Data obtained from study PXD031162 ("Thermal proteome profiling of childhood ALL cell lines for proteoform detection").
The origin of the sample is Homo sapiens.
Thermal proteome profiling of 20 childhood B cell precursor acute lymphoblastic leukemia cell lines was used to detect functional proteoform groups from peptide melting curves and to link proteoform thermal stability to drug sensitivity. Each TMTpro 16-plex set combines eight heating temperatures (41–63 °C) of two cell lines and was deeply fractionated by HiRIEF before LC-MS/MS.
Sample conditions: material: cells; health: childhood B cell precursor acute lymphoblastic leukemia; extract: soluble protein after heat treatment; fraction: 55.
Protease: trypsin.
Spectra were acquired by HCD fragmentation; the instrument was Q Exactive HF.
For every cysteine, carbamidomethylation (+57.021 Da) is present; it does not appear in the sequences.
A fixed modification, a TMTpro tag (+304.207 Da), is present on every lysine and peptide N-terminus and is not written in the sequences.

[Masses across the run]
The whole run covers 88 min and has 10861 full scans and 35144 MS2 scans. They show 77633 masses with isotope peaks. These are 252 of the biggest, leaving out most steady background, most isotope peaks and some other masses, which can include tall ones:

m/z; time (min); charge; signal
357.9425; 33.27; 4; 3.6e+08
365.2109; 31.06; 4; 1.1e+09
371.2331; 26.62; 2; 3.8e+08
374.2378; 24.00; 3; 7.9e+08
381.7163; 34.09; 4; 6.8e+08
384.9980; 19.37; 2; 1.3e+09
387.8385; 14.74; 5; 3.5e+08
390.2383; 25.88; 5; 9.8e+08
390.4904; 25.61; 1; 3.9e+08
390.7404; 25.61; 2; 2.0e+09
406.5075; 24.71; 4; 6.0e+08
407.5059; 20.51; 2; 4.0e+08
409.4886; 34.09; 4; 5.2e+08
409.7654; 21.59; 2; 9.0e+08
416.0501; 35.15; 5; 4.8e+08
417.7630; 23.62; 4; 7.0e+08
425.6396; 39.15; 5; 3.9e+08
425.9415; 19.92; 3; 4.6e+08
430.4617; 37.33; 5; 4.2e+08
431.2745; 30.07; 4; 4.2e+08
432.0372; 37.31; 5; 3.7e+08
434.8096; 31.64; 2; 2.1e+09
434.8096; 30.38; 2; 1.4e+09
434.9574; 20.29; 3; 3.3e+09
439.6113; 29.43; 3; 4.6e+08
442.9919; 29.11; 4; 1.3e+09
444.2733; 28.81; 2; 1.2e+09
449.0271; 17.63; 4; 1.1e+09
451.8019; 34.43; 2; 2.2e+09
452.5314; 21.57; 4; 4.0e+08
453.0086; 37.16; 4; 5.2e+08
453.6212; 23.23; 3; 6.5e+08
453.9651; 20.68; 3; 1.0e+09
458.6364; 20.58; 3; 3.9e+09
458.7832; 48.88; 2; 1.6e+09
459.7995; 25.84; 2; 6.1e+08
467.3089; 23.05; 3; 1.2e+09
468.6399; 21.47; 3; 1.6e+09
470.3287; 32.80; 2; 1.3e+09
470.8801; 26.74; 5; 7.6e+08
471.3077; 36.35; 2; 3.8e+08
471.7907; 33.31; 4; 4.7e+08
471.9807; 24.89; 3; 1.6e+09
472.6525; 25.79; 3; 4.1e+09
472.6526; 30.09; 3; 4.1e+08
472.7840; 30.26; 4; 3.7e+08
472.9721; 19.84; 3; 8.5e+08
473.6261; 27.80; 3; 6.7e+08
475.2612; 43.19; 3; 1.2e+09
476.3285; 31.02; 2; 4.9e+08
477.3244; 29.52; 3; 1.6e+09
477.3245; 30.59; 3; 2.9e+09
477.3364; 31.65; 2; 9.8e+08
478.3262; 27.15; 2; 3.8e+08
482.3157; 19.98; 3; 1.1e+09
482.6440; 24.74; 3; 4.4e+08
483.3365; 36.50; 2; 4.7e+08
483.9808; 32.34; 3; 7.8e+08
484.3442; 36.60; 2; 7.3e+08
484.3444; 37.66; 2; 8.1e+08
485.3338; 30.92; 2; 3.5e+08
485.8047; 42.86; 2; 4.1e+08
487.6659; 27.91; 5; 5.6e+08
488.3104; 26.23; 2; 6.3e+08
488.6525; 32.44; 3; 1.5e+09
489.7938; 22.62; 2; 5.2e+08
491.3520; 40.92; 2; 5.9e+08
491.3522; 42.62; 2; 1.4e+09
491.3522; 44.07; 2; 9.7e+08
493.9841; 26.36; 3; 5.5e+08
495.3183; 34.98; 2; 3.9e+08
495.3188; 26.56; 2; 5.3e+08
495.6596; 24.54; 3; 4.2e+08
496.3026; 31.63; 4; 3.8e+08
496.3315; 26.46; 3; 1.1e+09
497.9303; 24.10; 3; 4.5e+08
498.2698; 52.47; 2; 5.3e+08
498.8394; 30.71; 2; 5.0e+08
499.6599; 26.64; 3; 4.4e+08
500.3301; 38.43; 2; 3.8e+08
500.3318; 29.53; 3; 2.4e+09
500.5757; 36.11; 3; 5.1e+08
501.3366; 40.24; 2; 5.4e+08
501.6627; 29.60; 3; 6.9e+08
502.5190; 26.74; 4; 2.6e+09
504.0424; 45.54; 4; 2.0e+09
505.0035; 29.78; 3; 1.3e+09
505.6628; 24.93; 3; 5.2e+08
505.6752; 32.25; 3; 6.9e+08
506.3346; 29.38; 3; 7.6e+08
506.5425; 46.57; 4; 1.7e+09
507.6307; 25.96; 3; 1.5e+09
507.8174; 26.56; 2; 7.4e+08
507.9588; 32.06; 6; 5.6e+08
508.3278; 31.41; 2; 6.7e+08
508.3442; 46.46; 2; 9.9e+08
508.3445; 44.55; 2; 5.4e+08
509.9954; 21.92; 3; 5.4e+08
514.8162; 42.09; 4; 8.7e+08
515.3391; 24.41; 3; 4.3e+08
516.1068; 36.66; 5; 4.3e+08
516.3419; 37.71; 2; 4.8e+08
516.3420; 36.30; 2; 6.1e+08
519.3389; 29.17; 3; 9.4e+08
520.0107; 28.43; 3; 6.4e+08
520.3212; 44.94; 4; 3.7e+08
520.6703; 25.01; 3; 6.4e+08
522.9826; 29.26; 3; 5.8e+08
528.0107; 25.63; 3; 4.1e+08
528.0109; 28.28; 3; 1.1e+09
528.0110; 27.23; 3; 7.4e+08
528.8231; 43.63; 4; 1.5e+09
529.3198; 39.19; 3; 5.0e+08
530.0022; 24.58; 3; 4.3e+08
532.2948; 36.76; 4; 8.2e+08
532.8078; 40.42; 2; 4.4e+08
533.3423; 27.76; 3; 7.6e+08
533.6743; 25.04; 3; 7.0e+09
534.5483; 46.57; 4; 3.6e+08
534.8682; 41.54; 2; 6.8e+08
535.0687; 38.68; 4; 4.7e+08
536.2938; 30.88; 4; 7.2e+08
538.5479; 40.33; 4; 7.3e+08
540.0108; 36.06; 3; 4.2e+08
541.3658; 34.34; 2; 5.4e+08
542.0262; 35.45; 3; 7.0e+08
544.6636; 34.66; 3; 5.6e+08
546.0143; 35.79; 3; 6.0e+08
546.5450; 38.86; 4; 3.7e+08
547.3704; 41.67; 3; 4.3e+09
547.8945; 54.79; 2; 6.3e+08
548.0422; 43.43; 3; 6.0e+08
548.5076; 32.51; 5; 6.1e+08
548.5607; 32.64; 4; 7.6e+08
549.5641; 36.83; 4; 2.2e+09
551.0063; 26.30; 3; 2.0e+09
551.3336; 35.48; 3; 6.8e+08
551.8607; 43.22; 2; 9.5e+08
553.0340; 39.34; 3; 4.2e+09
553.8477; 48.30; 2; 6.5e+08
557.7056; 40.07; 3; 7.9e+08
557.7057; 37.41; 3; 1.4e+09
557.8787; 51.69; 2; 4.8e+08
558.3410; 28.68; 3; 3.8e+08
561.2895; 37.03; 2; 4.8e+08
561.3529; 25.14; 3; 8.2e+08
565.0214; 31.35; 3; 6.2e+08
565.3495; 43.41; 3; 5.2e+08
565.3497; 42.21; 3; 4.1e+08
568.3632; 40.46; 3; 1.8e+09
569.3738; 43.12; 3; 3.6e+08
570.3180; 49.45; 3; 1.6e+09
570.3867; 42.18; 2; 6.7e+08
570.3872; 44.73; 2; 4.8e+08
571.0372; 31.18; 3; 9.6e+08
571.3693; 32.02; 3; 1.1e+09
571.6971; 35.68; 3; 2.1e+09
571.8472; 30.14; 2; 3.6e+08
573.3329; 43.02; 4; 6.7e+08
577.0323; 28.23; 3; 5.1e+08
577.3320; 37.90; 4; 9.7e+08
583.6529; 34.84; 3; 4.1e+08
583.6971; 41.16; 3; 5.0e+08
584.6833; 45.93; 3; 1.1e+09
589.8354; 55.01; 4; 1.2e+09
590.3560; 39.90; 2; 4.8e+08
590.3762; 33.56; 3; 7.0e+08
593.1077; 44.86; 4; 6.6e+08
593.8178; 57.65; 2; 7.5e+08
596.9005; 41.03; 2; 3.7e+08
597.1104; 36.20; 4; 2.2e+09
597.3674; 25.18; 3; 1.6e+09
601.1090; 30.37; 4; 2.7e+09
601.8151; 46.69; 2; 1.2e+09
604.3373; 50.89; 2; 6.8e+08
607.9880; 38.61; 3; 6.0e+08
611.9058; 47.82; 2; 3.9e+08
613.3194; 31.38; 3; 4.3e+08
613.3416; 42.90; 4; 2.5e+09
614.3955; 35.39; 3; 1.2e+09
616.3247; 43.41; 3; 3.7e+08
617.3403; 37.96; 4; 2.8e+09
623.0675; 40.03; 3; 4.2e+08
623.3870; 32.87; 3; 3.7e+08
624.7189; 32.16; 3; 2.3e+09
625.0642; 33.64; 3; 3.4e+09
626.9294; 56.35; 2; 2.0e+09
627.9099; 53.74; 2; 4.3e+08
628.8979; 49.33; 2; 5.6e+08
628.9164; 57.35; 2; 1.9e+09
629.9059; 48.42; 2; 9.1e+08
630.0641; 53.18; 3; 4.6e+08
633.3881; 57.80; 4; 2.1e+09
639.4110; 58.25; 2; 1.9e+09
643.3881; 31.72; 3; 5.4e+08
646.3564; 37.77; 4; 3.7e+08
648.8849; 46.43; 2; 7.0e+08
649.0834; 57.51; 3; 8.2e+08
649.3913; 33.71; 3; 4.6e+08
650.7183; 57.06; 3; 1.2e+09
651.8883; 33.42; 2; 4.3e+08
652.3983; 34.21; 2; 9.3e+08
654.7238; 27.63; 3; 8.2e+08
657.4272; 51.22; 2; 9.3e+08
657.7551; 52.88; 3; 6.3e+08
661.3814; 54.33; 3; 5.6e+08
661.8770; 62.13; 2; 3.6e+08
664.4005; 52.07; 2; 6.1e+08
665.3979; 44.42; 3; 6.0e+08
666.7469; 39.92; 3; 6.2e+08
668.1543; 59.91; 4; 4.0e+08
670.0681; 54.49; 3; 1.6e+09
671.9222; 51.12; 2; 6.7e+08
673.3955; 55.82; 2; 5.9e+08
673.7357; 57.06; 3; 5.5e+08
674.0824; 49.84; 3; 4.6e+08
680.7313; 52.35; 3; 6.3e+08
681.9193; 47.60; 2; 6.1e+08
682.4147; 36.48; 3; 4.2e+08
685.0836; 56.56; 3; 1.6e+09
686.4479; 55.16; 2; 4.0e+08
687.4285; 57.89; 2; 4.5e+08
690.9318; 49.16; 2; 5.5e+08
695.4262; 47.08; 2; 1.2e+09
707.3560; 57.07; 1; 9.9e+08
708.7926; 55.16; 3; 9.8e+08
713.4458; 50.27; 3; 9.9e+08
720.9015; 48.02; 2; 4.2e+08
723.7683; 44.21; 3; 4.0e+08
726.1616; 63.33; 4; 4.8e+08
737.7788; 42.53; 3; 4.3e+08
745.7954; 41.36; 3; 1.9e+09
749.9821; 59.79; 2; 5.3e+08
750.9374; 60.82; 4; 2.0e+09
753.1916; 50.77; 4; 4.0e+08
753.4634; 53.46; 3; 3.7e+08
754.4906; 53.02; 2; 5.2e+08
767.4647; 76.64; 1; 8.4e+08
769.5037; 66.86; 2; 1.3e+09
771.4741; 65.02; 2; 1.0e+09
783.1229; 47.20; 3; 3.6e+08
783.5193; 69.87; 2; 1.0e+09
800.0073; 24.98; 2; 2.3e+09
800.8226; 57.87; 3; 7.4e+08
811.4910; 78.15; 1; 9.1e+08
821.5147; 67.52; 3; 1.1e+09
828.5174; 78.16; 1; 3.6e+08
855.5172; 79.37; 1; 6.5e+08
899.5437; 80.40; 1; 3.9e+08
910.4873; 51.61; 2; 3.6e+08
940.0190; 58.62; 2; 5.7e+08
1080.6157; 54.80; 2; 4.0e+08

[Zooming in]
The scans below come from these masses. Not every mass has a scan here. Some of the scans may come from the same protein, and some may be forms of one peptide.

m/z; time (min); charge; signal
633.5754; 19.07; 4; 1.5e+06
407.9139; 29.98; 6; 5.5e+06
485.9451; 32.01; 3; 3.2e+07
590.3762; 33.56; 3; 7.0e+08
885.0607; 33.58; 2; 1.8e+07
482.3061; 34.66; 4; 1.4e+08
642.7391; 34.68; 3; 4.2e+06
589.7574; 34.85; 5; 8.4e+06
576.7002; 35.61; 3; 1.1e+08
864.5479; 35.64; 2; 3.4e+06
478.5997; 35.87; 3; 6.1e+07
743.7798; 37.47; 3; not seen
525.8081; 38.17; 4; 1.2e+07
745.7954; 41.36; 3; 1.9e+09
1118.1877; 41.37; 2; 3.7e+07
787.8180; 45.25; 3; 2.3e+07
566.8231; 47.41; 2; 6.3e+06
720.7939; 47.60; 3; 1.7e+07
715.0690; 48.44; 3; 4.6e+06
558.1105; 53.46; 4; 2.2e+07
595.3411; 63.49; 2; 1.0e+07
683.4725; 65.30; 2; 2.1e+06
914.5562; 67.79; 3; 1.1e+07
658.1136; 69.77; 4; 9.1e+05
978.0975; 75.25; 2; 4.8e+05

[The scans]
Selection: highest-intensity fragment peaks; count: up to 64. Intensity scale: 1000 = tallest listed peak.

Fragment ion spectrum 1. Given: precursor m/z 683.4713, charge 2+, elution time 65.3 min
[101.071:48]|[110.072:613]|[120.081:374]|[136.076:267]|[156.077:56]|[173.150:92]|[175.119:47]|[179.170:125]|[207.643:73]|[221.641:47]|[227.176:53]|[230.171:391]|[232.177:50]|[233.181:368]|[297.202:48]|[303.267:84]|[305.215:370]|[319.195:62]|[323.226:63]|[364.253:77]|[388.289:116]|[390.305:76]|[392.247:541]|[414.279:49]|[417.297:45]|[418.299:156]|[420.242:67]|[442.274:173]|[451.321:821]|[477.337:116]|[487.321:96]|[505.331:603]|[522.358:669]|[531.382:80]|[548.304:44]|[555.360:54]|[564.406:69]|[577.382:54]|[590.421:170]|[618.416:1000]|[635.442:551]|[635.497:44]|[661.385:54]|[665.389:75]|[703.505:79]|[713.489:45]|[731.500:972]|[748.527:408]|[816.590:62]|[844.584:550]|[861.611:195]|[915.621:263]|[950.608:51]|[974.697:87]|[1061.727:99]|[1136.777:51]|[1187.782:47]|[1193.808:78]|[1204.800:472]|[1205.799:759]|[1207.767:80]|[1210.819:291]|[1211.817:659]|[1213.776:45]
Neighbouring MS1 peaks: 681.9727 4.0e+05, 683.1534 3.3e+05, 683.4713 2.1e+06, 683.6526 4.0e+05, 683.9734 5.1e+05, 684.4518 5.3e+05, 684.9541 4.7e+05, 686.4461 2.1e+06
Candidate sequences:
1) SLLLLAK 99%
Source protein: RasGAP-activating-like protein 1 (RASAL1, O95294)
Identified fragments: 618.416: b3, 731.500: b4, 451.321: y1, 522.358: y2, 505.331: b2, 635.442: y3, 844.584: b5, 392.247: b1, 748.527: y4, 305.215: cleaved tag, 915.621: b6, 861.611: y5, 590.421: a3, 477.337: a2, 487.321: b2-H2O, 974.697: y6, 703.505: a4, 364.253: a1, 816.590: a5, 227.176: internal LL, 713.489: b4-H2O

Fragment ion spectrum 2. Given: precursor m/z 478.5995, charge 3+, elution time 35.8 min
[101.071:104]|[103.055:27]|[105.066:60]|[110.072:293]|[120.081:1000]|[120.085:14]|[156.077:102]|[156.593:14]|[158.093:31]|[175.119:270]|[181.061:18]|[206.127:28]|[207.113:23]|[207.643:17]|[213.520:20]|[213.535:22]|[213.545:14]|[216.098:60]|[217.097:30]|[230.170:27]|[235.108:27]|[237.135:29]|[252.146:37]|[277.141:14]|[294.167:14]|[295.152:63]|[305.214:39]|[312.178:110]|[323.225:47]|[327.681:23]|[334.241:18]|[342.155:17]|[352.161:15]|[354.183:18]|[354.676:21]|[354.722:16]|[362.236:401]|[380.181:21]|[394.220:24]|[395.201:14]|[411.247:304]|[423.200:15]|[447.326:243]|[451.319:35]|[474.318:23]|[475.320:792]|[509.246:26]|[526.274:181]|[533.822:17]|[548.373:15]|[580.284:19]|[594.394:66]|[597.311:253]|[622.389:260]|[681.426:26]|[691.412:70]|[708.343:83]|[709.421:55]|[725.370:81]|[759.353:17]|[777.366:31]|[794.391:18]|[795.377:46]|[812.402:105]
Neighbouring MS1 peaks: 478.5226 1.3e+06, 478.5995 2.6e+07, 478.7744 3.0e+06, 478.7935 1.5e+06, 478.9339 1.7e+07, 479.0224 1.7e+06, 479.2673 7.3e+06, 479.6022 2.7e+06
Candidate sequences:
1) GIFSQADVHR 99%
Source protein: Proto-oncogene c-Rel (REL, Q04864)
Identified fragments: 120.081: imm F, 475.320: b2, 362.236: b1, 411.247: y3, 110.072: imm H, 175.119: y1, 622.389: b3, 597.311: y5, 447.326: a2, 526.274: y4, 312.178: y2, 812.402: y7, 101.071: imm Q, 708.343: y6-NH3, 725.370: y6, 691.412: b4-H2O, 594.394: a3, 295.152: y2-NH3, 216.098: internal SQ, 709.421: b4, 795.377: y7-NH3, 305.214: cleaved tag, 158.093: y1-NH3, 217.097: internal FS-H2O, 237.135: internal VH, 206.127: y3(2+), 235.108: internal FS, 681.426: a4, 509.246: y4-NH3, 394.220: y3-NH3, 207.113: internal FS-CO, 354.676: y6-NH3(2+), 580.284: y5-NH3, 334.241: a1, 794.391: y7-H2O, 354.183: y6-H2O(2+), 423.200: internal ADVH, 352.161: internal DVH, 294.167: y2-H2O, 156.593: y2(2+)

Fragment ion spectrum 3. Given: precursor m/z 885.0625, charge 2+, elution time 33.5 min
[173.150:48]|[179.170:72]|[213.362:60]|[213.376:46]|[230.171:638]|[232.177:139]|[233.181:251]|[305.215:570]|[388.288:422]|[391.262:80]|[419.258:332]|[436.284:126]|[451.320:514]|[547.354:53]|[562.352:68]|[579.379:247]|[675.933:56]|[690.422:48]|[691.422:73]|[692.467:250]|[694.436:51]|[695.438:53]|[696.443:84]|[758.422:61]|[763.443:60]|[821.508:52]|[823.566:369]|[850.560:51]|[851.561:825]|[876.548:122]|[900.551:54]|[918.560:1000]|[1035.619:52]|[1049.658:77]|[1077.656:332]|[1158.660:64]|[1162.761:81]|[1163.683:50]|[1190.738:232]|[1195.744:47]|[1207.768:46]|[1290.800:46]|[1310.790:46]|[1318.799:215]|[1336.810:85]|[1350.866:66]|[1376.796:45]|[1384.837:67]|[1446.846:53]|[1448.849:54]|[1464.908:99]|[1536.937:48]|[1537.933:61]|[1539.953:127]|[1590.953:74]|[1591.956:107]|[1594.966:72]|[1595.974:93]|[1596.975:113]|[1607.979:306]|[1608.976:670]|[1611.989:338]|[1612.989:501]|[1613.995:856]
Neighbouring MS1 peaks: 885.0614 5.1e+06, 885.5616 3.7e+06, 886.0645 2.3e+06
Candidate sequences:
1) NKPELQK 99%
Source protein: Protein FAM107B (FAM107B, Q9H098)
Identified fragments: 918.560: y5, 851.561: b2, 305.215: cleaved tag, 451.320: y1, 823.566: a2, 419.258: b1, 1077.656: b4, 692.467: y3, 579.379: y2, 1190.738: b5, 1318.799: b6, 876.548: precursor-NH3(2+), 391.262: a1, 1049.658: a4, 562.352: y2-NH3, 1350.866: y6, 675.933: y6(2+), 900.551: y5-H2O, 821.508: y4, 1290.800: a6

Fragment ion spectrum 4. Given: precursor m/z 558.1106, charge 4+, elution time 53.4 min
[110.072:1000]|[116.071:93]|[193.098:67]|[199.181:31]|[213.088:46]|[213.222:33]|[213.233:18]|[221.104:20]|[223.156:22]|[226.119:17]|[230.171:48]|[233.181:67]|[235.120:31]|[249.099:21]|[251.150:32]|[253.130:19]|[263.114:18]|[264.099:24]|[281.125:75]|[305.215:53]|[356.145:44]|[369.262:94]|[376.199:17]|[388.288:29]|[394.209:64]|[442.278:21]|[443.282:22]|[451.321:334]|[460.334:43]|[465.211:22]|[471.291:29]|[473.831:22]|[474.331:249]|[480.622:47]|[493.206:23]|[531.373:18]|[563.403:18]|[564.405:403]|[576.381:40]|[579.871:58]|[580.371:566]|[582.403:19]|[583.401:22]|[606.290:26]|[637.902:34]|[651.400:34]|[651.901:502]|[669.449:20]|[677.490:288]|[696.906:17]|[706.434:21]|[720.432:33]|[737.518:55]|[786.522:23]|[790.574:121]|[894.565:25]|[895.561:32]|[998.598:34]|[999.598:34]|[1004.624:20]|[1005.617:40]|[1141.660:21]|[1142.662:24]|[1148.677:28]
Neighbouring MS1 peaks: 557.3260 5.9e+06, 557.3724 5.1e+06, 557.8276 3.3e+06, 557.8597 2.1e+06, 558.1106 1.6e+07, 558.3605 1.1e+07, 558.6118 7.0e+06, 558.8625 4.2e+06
Candidate sequences:
1) KPIPDE[Methyl]HLILK 85%
Source protein: Protein transport protein Sec31A (SEC31A, O94979)
Identified fragments: 110.072: imm H, 580.371: b5(2+), 651.901: b6(2+), 564.405: y2, 451.321: y1, 677.490: y3, 474.331: b3(2+), 790.574: y4, 369.262: b1(2+), 281.125: internal E[Methyl]H, 394.209: internal E[Methyl]HL, 737.518: b1, 305.215: cleaved tag, 480.622: b7(3+), 213.088: internal PD, 356.145: internal PDE[Methyl], 720.432: b7(2+), 251.150: internal HL, 606.290: internal PDE[Methyl]HL, 493.206: internal PDE[Methyl]H, 223.156: internal HL-CO, 253.130: internal E[Methyl]H-CO, 263.114: internal E[Methyl]H-H2O, 376.199: internal E[Methyl]HL-H2O

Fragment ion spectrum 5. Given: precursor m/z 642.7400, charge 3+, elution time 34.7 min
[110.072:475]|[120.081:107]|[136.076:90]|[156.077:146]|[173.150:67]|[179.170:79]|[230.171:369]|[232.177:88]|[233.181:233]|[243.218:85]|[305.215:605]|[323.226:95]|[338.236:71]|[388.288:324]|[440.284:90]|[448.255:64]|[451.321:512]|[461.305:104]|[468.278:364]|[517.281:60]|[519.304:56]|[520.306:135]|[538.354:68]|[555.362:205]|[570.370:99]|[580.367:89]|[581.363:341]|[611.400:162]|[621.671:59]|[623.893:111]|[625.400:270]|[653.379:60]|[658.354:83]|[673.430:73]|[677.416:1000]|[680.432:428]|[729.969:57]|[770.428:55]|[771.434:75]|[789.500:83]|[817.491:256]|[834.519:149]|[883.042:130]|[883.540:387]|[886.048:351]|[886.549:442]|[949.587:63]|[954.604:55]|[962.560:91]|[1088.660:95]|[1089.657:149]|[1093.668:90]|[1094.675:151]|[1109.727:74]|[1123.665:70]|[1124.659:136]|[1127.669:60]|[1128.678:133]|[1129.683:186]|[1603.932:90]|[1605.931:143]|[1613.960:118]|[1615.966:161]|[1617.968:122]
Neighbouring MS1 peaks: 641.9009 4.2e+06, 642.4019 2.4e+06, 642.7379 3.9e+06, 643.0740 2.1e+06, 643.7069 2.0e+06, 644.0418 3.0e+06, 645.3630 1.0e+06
Candidate sequences:
1) YLVHKPEK 99%
Source protein: Quinone oxidoreductase-like protein 1 (CRYZL1, O95825)
Identified fragments: 677.416: y3, 305.215: cleaved tag, 451.321: y1, 110.072: imm H, 680.432: b3, 468.278: b1, 581.363: b2, 625.400: b5(2+), 817.491: b4, 555.362: y4(2+), 623.893: y5(2+), 136.076: imm Y, 440.284: a1, 580.367: y2, 789.500: a4, 1109.727: y4, 673.430: y6(2+), 729.969: y7(2+)

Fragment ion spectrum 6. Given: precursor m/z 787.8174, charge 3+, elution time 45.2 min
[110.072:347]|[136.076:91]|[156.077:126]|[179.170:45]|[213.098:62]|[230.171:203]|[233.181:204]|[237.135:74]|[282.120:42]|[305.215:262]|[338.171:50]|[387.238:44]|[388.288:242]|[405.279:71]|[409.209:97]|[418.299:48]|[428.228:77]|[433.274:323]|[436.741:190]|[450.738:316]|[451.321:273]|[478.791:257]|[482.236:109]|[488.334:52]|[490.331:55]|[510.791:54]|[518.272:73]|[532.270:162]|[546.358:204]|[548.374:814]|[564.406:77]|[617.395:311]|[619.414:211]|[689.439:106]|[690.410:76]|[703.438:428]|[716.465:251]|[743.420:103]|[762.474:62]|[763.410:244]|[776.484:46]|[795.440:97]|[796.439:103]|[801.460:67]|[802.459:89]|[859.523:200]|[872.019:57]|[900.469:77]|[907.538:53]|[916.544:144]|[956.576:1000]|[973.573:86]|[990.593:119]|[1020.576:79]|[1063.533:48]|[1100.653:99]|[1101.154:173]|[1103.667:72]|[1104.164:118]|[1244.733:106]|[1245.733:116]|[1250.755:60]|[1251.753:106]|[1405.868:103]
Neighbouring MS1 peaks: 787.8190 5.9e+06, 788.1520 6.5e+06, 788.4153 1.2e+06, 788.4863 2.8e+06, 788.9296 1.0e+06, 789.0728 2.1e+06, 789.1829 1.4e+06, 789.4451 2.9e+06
Candidate sequences:
1) QLAVAEGKPPE[Methyl]APK 90%
Source protein: Methionine--tRNA ligase, cytoplasmic (MARS1, P56192)
Identified fragments: 956.576: y6, 548.374: y2, 703.438: b8(2+), 433.274: b1, 617.395: b3, 451.321: y1, 305.215: cleaved tag, 478.791: y6(2+), 716.465: b4, 619.414: y3, 546.358: b2, 859.523: y5, 916.544: b6, 1405.868: b8, 409.209: internal PPE[Methyl]A, 973.573: b7, 690.410: internal AEGK, 405.279: a1, 762.474: y4, 872.019: b11(2+), 490.331: internal GK, 907.538: b12(2+), 338.171: internal PPE[Methyl]

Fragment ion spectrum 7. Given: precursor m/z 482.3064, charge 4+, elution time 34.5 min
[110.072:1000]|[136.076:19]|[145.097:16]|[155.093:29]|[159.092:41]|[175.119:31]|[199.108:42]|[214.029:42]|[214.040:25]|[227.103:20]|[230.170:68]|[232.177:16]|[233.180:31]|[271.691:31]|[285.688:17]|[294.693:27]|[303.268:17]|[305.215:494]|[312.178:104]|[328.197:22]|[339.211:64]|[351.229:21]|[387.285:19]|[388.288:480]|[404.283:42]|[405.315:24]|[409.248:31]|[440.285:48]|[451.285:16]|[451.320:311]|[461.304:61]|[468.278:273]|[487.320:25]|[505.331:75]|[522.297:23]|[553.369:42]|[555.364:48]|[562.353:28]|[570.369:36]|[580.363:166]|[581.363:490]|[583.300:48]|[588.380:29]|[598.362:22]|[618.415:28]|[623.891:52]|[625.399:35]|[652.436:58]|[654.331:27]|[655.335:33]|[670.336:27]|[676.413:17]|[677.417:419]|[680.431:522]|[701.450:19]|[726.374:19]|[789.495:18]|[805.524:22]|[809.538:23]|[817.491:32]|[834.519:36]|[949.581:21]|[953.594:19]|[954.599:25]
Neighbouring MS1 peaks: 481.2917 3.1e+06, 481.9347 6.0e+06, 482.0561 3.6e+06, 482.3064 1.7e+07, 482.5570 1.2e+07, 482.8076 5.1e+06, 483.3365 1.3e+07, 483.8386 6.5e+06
Same neutral mass as scan 5, in a different charge state and at about the same time. Shared peaks include that scan's b3, b4, b5(2+), y1, y2, y3, y4(2+) and y5(2+).
Candidate sequences:
1) YLVHKPEK 99%
Source protein: Quinone oxidoreductase-like protein 1 (CRYZL1, O95825)
Identified fragments: 110.072: imm H, 680.431: b3, 305.215: cleaved tag, 581.363: b2, 677.417: y3, 451.320: y1, 468.278: b1, 580.363: y2, 339.211: y3(2+), 652.436: a3, 623.891: y5(2+), 440.285: a1, 555.364: y4(2+), 553.369: a2, 199.108: internal PE-CO, 570.369: internal HK, 625.399: b5(2+), 817.491: b4, 409.248: b4(2+), 562.353: y2-H2O, 227.103: internal PE, 136.076: imm Y, 789.495: a4

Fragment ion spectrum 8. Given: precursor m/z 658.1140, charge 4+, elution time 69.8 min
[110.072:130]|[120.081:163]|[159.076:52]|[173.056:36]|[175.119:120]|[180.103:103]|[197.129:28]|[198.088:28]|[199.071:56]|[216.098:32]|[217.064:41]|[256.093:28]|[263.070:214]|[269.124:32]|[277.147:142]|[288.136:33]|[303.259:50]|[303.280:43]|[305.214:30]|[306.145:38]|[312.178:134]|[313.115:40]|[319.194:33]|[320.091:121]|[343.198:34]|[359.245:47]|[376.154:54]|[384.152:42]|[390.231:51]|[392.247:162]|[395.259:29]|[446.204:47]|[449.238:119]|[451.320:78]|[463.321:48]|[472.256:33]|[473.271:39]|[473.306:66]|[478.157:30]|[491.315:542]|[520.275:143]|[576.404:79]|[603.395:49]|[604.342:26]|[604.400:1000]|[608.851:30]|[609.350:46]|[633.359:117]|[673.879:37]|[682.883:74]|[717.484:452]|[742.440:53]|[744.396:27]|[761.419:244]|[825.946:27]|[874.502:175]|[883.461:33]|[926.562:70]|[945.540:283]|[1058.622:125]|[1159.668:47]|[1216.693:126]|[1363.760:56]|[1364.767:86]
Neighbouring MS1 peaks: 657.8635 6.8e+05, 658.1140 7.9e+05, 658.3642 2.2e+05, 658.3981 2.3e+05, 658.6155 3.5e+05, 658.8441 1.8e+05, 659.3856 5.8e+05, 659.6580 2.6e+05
Candidate sequences:
1) SVLIM[Oxidation]DGASAFGTIAIQLAHHR via the M+1 peak 99%
Source protein: Quinone oxidoreductase-like protein 1 (CRYZL1, O95825)
Identified fragments: 604.400: b3, 491.315: b2, 717.484: b4, 945.540: y8, 761.419: y6, 263.070: internal M[Oxidation]D, 874.502: y7, 120.081: imm F, 392.247: b1, 520.275: y4, 312.178: y2, 110.072: imm H, 1216.693: y11, 1058.622: y9, 320.091: internal M[Oxidation]DG, 175.119: y1, 449.238: y3, 633.359: y5, 1364.767: y12 iso1, 576.404: a3, 473.306: b2-H2O, 1363.760: y12, 376.154: internal IM[Oxidation]D, 159.076: internal AS, 463.321: a2, 1159.668: y10, 609.350: y11(2+) iso1, 473.271: y8(2+), 306.145: internal SAF, 173.056: internal DG, 343.198: internal GTIA, 288.136: internal SAF-H2O, 216.098: internal GAS, 608.851: y11(2+), 305.214: cleaved tag, 198.088: internal GAS-H2O, 744.396: y6-NH3

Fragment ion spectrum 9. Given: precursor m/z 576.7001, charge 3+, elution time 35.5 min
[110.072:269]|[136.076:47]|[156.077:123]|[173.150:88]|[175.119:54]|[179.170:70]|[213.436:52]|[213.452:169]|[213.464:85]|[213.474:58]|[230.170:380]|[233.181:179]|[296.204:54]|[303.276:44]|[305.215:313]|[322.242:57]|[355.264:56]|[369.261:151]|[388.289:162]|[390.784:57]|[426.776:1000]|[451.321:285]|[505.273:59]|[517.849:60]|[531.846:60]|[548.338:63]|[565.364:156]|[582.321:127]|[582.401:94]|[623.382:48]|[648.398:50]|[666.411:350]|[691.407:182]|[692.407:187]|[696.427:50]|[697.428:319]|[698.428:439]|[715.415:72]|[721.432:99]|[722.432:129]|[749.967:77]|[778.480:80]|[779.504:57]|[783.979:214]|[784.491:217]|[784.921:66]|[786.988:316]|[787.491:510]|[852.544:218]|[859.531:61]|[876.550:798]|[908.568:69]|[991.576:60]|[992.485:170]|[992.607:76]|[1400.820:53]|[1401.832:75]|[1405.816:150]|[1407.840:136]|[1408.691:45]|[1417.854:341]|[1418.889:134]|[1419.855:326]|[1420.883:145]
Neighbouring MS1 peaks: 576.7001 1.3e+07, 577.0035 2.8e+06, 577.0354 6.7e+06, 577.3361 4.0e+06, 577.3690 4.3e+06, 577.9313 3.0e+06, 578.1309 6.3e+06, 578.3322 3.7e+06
Candidate sequences:
1) KDPLTNK 99%
Source protein: SH3 domain-containing kinase-binding protein 1 (SH3KBP1, Q96B97)
Identified fragments: 426.776: b2(2+), 876.550: y5, 666.411: y3, 305.215: cleaved tag, 451.321: y1, 852.544: b2, 565.364: y2, 369.261: b1(2+), 548.338: y2-NH3, 991.576: y6, 531.846: b4(2+), 779.504: y4, 648.398: y3-H2O

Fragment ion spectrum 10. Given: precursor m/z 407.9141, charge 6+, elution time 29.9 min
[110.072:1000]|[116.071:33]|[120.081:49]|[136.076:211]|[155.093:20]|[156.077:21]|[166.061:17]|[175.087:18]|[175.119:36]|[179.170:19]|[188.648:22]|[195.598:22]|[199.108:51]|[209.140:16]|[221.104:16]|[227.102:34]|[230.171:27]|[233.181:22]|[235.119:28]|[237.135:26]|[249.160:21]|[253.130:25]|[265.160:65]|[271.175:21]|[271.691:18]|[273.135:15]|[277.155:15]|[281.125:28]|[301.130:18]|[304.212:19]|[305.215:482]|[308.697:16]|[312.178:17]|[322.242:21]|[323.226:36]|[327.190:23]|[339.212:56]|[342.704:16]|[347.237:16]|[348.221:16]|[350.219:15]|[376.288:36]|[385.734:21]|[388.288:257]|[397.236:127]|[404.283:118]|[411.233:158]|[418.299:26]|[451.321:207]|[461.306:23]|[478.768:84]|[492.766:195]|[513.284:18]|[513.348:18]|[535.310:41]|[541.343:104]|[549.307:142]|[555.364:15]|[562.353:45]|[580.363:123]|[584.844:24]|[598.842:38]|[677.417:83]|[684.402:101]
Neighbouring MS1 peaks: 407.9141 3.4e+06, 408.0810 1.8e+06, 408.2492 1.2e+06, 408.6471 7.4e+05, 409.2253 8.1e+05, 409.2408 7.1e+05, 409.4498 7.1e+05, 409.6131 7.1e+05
Compared with scan 5, this peptide measures about 516.24 Da heavier. The peaks in common include scan 5's y1, y2, y3 and y4(2+).
Candidate sequences:
1) VHE[Methyl]HYLVHKPEK 90%
Source protein: Quinone oxidoreductase-like protein 1 (CRYZL1, O95825)
Identified fragments: 110.072: imm H, 305.215: cleaved tag, 136.076: imm Y, 451.321: y1, 492.766: b5(2+), 411.233: b4(2+), 549.307: b6(2+), 580.363: y2, 404.283: b1, 541.343: b2, 684.402: b3, 677.417: y3, 339.212: y3(2+), 199.108: internal PE-CO, 562.353: y2-H2O, 598.842: b7(2+), 376.288: a1, 227.102: internal PE, 281.125: internal HE[Methyl], 237.135: internal VH, 253.130: internal HE[Methyl]-CO, 271.175: b2(2+), 249.160: internal YL-CO, 301.130: internal HY, 513.284: internal HYLV, 513.348: a2, 342.704: b3(2+), 209.140: internal VH-CO, 273.135: internal HY-CO, 555.364: y4(2+), 350.219: internal LVH, 277.155: internal YL

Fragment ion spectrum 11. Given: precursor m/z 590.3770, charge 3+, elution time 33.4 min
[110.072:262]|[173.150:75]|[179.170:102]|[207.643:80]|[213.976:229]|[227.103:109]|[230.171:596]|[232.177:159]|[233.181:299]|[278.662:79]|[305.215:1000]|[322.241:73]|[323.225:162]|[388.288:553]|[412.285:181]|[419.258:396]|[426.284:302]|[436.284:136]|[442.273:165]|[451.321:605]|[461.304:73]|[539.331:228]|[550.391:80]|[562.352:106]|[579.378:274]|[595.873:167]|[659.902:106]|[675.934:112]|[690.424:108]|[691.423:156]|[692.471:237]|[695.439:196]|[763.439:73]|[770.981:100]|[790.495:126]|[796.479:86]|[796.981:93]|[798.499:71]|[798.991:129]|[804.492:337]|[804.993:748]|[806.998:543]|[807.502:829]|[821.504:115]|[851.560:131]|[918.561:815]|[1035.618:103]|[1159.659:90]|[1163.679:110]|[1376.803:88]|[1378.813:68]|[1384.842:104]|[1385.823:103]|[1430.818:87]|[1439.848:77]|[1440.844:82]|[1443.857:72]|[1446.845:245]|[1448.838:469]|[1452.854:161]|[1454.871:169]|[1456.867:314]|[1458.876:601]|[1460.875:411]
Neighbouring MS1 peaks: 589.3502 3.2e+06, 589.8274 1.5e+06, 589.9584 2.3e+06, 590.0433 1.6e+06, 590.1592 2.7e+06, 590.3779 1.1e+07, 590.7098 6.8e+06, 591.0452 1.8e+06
The same neutral mass as scan 3, at another charge and at about the same time. Shared peaks include scan 3's b1, b2, y1, y2, y4, y5 and y6(2+).
Candidate sequences:
1) NKPELQK 99%
Source protein: Protein FAM107B (FAM107B, Q9H098)
Identified fragments: 305.215: cleaved tag, 918.561: y5, 451.321: y1, 419.258: b1, 426.284: b2(2+), 579.378: y2, 539.331: b4(2+), 595.873: b5(2+), 851.560: b2, 821.504: y4, 675.934: y6(2+), 562.352: y2-NH3, 659.902: b6(2+)

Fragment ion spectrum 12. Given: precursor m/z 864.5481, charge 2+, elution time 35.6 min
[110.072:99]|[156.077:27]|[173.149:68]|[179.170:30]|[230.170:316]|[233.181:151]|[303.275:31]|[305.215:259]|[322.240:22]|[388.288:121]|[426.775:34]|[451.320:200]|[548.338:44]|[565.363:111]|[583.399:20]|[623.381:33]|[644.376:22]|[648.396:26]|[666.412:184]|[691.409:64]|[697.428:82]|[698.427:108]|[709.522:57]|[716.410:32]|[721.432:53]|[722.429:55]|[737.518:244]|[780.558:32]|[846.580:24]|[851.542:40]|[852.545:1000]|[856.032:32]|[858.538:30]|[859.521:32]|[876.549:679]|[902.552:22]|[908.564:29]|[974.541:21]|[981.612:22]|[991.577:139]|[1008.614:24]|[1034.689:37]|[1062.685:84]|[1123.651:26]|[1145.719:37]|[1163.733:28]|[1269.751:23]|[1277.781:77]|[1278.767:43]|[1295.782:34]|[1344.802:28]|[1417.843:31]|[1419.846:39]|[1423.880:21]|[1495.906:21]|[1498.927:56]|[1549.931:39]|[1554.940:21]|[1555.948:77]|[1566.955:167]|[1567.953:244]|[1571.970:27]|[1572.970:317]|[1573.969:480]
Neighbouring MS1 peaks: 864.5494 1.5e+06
Same neutral mass as scan 9, at another charge and at about the same time. Recurring here: that scan's b2, y1, y2, y3, y5 and y6.
Candidate sequences:
1) KDPLTNK 99%
Source protein: SH3 domain-containing kinase-binding protein 1 (SH3KBP1, Q96B97)
Identified fragments: 852.545: b2, 876.549: y5, 305.215: cleaved tag, 737.518: b1, 451.320: y1, 666.412: y3, 991.577: y6, 565.363: y2, 1062.685: b4, 1277.781: b6, 709.522: a1, 548.338: y2-NH3, 1145.719: b5-H2O, 1034.689: a4, 859.521: y5-NH3, 856.032: precursor-NH3(2+), 858.538: y5-H2O, 1163.733: b5, 648.396: y3-H2O, 974.541: y6-NH3

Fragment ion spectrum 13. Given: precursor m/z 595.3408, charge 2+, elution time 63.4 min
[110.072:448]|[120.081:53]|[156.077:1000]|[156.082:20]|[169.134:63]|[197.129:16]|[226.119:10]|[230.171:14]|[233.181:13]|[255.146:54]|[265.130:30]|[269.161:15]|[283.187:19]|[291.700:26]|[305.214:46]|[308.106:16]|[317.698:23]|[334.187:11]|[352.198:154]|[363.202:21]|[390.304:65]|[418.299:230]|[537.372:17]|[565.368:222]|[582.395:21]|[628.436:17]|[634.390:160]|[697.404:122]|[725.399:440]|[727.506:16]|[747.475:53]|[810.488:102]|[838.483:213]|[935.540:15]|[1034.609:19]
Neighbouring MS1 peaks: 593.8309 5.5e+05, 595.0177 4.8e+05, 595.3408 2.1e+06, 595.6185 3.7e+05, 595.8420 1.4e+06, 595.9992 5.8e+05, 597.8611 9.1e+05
Candidate sequences:
1) LFCIPVH 99%
Source protein: Inositol monophosphatase 1 (IMPA1, P29218)
Identified fragments: 156.077: y1, 110.072: imm H, 725.399: b3, 418.299: b1, 565.368: b2, 838.483: b4, 352.198: y3, 697.404: a3, 810.488: a4, 390.304: a1, 169.134: internal PV-CO, 255.146: y2, 120.081: imm F, 305.214: cleaved tag, 1034.609: b6, 537.372: a2, 197.129: internal PV, 308.106: internal FC, 935.540: b5, 334.187: y3-H2O

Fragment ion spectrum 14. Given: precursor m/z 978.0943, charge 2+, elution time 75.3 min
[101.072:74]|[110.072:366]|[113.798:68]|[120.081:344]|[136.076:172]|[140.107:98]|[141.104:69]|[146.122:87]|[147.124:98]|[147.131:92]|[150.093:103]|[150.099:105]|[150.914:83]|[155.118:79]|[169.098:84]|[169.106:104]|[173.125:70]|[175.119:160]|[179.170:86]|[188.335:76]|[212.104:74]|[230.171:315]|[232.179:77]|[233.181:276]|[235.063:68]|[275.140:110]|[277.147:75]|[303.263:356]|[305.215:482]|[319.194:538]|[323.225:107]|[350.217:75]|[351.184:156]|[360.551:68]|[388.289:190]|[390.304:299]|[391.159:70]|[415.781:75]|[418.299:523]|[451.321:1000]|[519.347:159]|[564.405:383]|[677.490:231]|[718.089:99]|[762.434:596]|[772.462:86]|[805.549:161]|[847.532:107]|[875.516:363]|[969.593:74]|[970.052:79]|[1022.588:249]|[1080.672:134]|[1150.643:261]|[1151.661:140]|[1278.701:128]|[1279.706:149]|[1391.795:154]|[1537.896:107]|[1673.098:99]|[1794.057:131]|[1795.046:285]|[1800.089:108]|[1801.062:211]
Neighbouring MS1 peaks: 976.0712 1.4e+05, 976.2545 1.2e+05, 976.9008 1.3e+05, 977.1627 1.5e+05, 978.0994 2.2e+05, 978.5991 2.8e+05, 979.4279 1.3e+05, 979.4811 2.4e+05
Candidate sequences:
1) ITQDIFQQLLK 99%
Source protein: Methionine--tRNA ligase, cytoplasmic (MARS1, P56192)
Identified fragments: 451.321: y1, 762.434: b4, 418.299: b1, 305.215: cleaved tag, 564.405: y2, 875.516: b5, 120.081: imm F, 390.304: a1, 1150.643: b7, 1022.588: b6, 677.490: y3, 805.549: y4, 519.347: b2, 1391.795: b9, 1279.706: b8 iso1, 1080.672: y6, 1278.701: b8, 1537.896: y10, 101.072: imm Q, 969.593: precursor-NH3(2+)

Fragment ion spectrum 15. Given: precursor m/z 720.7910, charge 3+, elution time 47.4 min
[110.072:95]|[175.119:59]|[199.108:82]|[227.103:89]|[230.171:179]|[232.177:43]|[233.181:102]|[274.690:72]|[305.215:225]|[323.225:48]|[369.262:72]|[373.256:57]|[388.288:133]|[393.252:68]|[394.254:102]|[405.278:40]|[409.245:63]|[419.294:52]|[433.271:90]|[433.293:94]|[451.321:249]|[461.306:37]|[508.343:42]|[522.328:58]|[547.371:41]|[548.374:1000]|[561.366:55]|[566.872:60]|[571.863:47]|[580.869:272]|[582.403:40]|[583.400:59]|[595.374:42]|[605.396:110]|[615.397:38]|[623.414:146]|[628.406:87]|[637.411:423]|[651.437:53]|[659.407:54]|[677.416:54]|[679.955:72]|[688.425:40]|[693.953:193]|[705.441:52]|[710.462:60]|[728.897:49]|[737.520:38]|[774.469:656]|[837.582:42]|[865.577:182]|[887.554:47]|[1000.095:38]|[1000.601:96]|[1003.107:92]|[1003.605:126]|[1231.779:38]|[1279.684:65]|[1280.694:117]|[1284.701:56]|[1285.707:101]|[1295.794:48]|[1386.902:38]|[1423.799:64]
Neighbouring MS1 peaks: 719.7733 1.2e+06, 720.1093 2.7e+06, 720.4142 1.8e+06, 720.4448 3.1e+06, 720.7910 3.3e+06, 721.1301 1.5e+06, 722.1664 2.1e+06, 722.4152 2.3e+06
Candidate sequences:
1) QKPPTLIPEPK 99%
Source protein: Probable JmjC domain-containing histone demethylation protein 2C (JMJD1C, Q15652)
Identified fragments: 548.374: y2, 774.469: y4, 637.411: b6(2+), 580.869: b5(2+), 451.321: y1, 305.215: cleaved tag, 693.953: b7(2+), 865.577: b2, 433.293: b2(2+), 433.271: b1, 227.103: internal PE, 628.406: b6-H2O(2+), 199.108: internal PT, 274.690: y2(2+), 409.245: internal PPTL, 522.328: internal PPTLI, 677.416: y3, 659.407: y3-H2O, 1295.794: y9, 887.554: y5, 571.863: b5-H2O(2+), 837.582: a2, 405.278: a1, 1386.902: b7

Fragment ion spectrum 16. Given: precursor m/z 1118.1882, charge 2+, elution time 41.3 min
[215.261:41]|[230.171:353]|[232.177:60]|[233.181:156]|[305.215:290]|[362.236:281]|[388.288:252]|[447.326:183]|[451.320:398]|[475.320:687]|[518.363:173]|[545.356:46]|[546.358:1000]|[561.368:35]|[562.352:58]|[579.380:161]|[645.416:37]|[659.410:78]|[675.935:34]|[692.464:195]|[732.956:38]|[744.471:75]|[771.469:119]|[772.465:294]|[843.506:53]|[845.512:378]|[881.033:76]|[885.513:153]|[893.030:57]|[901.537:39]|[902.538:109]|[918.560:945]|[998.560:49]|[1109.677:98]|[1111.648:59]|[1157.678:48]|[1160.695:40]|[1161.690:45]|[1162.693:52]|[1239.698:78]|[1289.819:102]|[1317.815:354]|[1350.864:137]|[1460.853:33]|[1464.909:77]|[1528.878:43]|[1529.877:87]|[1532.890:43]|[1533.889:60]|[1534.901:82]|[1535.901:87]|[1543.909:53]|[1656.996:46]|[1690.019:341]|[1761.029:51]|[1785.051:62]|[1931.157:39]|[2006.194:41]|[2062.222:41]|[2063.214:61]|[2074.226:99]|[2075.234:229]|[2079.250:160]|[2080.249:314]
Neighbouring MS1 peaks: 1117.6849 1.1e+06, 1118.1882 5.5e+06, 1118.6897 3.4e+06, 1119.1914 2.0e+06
Compared with scan 3, the neutral mass is about 466.25 Da heavier. The peaks in common include scan 3's y1, y2, y3, y5, y6 and y6(2+). Shifted by that mass: scan 3's b1 to 885.513 (b6 here), b2 to 1317.815 (b7 here), b4 to 1543.909 (b9 here), b5 to 1656.996 (b10 here), b6 to 1785.051 (b11 here).
Candidate sequences:
1) GLAPQNKPELQK 99%
Source protein: Protein FAM107B (FAM107B, Q9H098)
Identified fragments: 546.358: b3, 918.560: y5, 475.320: b2, 451.320: y1, 845.512: y9(2+), 1317.815: b7, 1690.019: y9, 772.465: b9(2+), 305.215: cleaved tag, 362.236: b1, 692.464: y3, 447.326: a2, 518.363: a3, 579.380: y2, 885.513: b6, 1350.864: y6, 771.469: b5, 1289.819: a7, 1109.677: precursor-NH3(2+), 659.410: b7(2+), 1464.909: y7, 881.033: y10(2+), 1785.051: b11, 562.352: y2-NH3, 893.030: b11(2+), 1543.909: b9, 998.560: internal PQNKPE, 1656.996: b10, 901.537: y5-NH3, 732.956: y7(2+), 561.368: y2-H2O, 675.935: y6(2+)

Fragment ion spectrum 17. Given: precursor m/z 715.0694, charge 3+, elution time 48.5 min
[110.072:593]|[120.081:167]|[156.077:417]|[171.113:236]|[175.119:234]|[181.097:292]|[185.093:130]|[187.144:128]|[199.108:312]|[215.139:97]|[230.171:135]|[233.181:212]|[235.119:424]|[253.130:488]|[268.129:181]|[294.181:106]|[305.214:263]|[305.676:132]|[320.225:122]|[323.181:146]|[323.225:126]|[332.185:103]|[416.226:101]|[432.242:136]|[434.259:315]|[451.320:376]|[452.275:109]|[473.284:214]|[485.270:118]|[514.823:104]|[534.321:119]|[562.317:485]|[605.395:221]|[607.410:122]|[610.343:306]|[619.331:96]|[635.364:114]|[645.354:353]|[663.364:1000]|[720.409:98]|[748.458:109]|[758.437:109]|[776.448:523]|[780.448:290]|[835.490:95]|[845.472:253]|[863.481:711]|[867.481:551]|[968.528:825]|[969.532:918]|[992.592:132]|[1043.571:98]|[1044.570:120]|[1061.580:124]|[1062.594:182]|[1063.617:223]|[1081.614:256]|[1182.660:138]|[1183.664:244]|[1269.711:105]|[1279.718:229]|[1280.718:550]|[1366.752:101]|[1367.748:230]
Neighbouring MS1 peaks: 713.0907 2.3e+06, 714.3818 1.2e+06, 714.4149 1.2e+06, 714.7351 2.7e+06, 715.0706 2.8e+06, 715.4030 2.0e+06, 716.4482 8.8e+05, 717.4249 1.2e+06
Candidate sequences:
1) EQTLSPTITSGLHNIAR via the M+1 peak 99%
Source protein: Protein transport protein Sec31A (SEC31A, O94979)
Identified fragments: 663.364: b3, 969.532: y9 iso1, 968.528: y9, 863.481: b5, 110.072: imm H, 867.481: y8, 1280.718: y12 iso1, 776.448: b4, 562.317: b2, 645.354: b3-H2O, 434.259: b1, 199.108: internal PT, 610.343: y5, 181.097: internal PT-H2O, 780.448: y7, 305.214: cleaved tag, 1081.614: y10, 845.472: b5-H2O, 1183.664: y11 iso1, 171.113: internal GL, 175.119: y1, 1367.748: y13 iso1, 1279.718: y12, 473.284: y4, 1182.660: y11, 305.676: y5(2+), 185.093: internal SP, 187.144: internal TL-CO, 1061.580: b7, 1044.570: b7-H2O iso1, 534.321: a2, 635.364: a3, 758.437: b4-H2O, 748.458: a4, 1366.752: y13, 1043.571: b7-H2O, 215.139: internal TL, 835.490: a5

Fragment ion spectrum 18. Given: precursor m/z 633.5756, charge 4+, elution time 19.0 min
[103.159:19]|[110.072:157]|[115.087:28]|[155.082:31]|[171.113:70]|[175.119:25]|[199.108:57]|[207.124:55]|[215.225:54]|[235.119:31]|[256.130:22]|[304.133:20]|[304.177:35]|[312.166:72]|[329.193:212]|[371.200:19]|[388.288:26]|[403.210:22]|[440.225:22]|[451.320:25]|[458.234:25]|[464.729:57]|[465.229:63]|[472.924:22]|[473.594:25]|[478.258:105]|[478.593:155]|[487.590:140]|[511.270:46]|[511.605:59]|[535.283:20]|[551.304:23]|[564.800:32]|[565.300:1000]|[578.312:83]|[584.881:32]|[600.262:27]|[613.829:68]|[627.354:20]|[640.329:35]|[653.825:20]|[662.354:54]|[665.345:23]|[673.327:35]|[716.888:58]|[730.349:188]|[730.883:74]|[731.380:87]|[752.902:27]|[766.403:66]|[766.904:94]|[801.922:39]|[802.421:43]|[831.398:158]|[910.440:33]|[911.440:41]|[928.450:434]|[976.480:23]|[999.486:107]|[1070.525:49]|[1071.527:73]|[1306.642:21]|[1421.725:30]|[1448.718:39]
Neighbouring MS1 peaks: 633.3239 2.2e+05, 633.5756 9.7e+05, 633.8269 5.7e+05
Candidate sequences: none found

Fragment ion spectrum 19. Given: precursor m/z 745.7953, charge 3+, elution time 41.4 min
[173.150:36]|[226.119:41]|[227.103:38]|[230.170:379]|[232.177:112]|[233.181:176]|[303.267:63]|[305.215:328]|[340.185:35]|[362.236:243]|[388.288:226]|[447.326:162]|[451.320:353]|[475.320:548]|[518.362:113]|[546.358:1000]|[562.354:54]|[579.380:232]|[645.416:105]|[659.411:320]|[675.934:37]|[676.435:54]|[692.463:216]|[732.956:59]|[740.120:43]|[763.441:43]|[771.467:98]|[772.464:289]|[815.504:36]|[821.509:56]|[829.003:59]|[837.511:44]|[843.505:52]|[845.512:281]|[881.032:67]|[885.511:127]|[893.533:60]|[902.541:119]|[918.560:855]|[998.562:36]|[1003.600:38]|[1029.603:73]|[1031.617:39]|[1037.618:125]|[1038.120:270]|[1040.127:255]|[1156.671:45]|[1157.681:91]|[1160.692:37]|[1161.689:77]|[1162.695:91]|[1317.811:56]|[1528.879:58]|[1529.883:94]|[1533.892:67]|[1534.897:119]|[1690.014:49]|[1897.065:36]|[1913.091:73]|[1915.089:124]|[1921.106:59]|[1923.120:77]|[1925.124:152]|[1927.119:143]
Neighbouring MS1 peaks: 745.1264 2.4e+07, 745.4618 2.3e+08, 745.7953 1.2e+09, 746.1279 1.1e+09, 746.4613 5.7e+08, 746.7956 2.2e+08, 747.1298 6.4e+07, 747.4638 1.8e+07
The same neutral mass as scan 16, in a different charge state and at about the same time. Recurring here: scan 16's y2, y3, y5, y6(2+), y7(2+), y9, y9(2+) and y10(2+).
Candidate sequences:
1) GLAPQNKPELQK 99%
Source protein: Protein FAM107B (FAM107B, Q9H098)
Identified fragments: 546.358: b3, 918.560: y5, 475.320: b2, 451.320: y1, 305.215: cleaved tag, 659.411: b7(2+), 772.464: b9(2+), 845.512: y9(2+), 362.236: b1, 579.380: y2, 692.463: y3, 447.326: a2, 885.511: b6, 518.362: a3, 771.467: b5, 881.032: y10(2+), 732.956: y7(2+), 829.003: b10(2+), 821.509: y4, 1317.811: b7, 562.354: y2-NH3, 676.435: y6(2+) iso1, 1690.014: y9, 740.120: precursor-NH3(3+), 226.119: internal PQ, 227.103: internal PE, 675.934: y6(2+), 998.562: internal PQNKPE, 340.185: internal PEL

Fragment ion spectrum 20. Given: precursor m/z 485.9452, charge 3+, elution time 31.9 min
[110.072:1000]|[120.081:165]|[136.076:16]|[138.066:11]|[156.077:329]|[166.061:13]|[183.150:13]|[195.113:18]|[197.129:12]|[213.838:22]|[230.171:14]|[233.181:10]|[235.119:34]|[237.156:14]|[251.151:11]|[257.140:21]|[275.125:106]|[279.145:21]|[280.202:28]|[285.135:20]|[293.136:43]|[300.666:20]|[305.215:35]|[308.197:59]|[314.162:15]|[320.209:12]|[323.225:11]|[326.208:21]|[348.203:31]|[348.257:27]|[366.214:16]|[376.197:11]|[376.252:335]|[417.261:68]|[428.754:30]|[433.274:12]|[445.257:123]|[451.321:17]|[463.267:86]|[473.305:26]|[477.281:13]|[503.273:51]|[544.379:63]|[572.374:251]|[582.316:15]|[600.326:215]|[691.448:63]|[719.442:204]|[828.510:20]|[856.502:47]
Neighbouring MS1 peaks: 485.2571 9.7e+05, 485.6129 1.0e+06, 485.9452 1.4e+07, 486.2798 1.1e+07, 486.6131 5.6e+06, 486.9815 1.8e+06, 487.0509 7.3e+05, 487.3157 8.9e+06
Candidate sequences:
1) APVFHPPIHH 99%
Source protein: Probable JmjC domain-containing histone demethylation protein 2C (JMJD1C, Q15652)
Identified fragments: 110.072: imm H, 376.252: b1, 156.077: y1, 572.374: b3, 600.326: y5, 719.442: b4, 120.081: imm F, 445.257: internal HPPI, 275.125: y2-H2O, 544.379: a3, 691.448: a4, 308.197: internal PPI, 503.273: y4, 856.502: b5, 293.136: y2, 305.215: cleaved tag, 235.119: internal HP, 348.203: internal PIH, 428.754: b5(2+), 348.257: a1, 473.305: b2, 257.140: internal FH-CO, 300.666: y5(2+), 828.510: a5, 285.135: internal FH, 195.113: internal PP, 477.281: b6(2+), 197.129: internal PV, 138.066: y1-H2O, 251.151: internal IH

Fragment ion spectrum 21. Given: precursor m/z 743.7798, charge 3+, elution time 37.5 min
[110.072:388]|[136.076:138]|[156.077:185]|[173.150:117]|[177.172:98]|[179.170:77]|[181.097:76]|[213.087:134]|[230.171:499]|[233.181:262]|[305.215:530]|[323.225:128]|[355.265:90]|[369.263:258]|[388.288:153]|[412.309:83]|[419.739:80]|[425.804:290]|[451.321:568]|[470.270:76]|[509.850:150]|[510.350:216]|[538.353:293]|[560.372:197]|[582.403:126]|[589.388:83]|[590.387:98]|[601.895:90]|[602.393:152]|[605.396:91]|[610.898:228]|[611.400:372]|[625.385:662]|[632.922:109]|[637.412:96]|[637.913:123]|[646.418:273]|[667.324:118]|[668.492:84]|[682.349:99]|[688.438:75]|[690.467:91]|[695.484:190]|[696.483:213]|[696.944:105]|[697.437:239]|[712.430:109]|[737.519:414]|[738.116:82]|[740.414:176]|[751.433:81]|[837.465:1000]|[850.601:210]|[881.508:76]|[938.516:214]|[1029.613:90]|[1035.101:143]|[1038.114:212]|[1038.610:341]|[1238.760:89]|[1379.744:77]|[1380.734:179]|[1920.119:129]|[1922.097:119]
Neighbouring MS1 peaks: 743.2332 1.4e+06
Candidate sequences:
1) KLPATTATPDSSK 99%
Source protein: SH3 domain-containing kinase-binding protein 1 (SH3KBP1, Q96B97)
Identified fragments: 837.465: y5, 625.385: y3, 451.321: y1, 305.215: cleaved tag, 737.519: b1, 538.353: y2, 425.804: b2(2+), 646.418: b7(2+), 369.263: b1(2+), 610.898: b6(2+), 938.516: y6, 850.601: b2, 560.372: b5(2+), 740.414: y4, 509.850: b4(2+), 213.087: internal PD, 637.913: b7-H2O(2+) iso1, 696.944: b8(2+), 637.412: b7-H2O(2+), 601.895: b6-H2O(2+), 1379.744: y11, 881.508: b12-NH3(2+)

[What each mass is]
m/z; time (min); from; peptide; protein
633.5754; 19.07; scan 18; no label; -
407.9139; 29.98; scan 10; VHE[Methyl]HYLVHKPEK; CRYZL1
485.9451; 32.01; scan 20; APVFHPPIHH; JMJD1C
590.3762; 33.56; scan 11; NKPELQK; FAM107B
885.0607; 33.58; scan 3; NKPELQK; FAM107B
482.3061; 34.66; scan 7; YLVHKPEK; CRYZL1
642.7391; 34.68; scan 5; YLVHKPEK; CRYZL1
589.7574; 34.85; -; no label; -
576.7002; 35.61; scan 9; KDPLTNK; SH3KBP1
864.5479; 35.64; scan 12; KDPLTNK; SH3KBP1
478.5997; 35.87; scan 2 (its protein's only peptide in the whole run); GIFSQADVHR; REL (rests on one peptide)
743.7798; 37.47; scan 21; KLPATTATPDSSK; SH3KBP1
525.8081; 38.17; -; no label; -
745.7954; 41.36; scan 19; GLAPQNKPELQK; FAM107B
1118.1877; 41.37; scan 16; GLAPQNKPELQK; FAM107B
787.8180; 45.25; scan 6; QLAVAEGKPPE[Methyl]APK; MARS1
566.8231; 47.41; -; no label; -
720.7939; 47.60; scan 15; QKPPTLIPEPK; JMJD1C
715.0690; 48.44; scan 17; EQTLSPTITSGLHNIAR via the M+1 peak; SEC31A
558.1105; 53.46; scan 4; KPIPDE[Methyl]HLILK; SEC31A
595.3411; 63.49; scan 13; LFCIPVH; IMPA1
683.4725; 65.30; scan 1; SLLLLAK; RASAL1
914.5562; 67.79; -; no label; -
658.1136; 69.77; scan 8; SVLIM[Oxidation]DGASAFGTIAIQLAHHR via the M+1 peak; CRYZL1
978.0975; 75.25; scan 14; ITQDIFQQLLK; MARS1

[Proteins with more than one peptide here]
- Scans 3, 11, 16 and 19: 2 peptides of Protein FAM107B (FAM107B, Q9H098). These scans cover residues 44-55 of its 131 residues.
- Scans 4 and 17: 2 peptides of Protein transport protein Sec31A (SEC31A, O94979). These scans cover residues 1110-1120 and 1159-1175 of its 1220 residues.
- Scans 5, 7, 8 and 10: 3 peptides of Quinone oxidoreductase-like protein 1 (CRYZL1, O95825). These scans cover residues 105-116 and 147-168 of its 349 residues.
- Scans 6 and 14: 2 peptides of Methionine--tRNA ligase, cytoplasmic (MARS1, P56192). These scans cover residues 365-375 and 882-895 of its 900 residues.
- Scans 9, 12 and 21: 2 peptides of SH3 domain-containing kinase-binding protein 1 (SH3KBP1, Q96B97). These scans cover residues 62-68 and 247-259 of its 665 residues.
- Scans 15 and 20: 2 peptides of Probable JmjC domain-containing histone demethylation protein 2C (JMJD1C, Q15652). These scans cover residues 1206-1215 and 1248-1258 of its 2540 residues.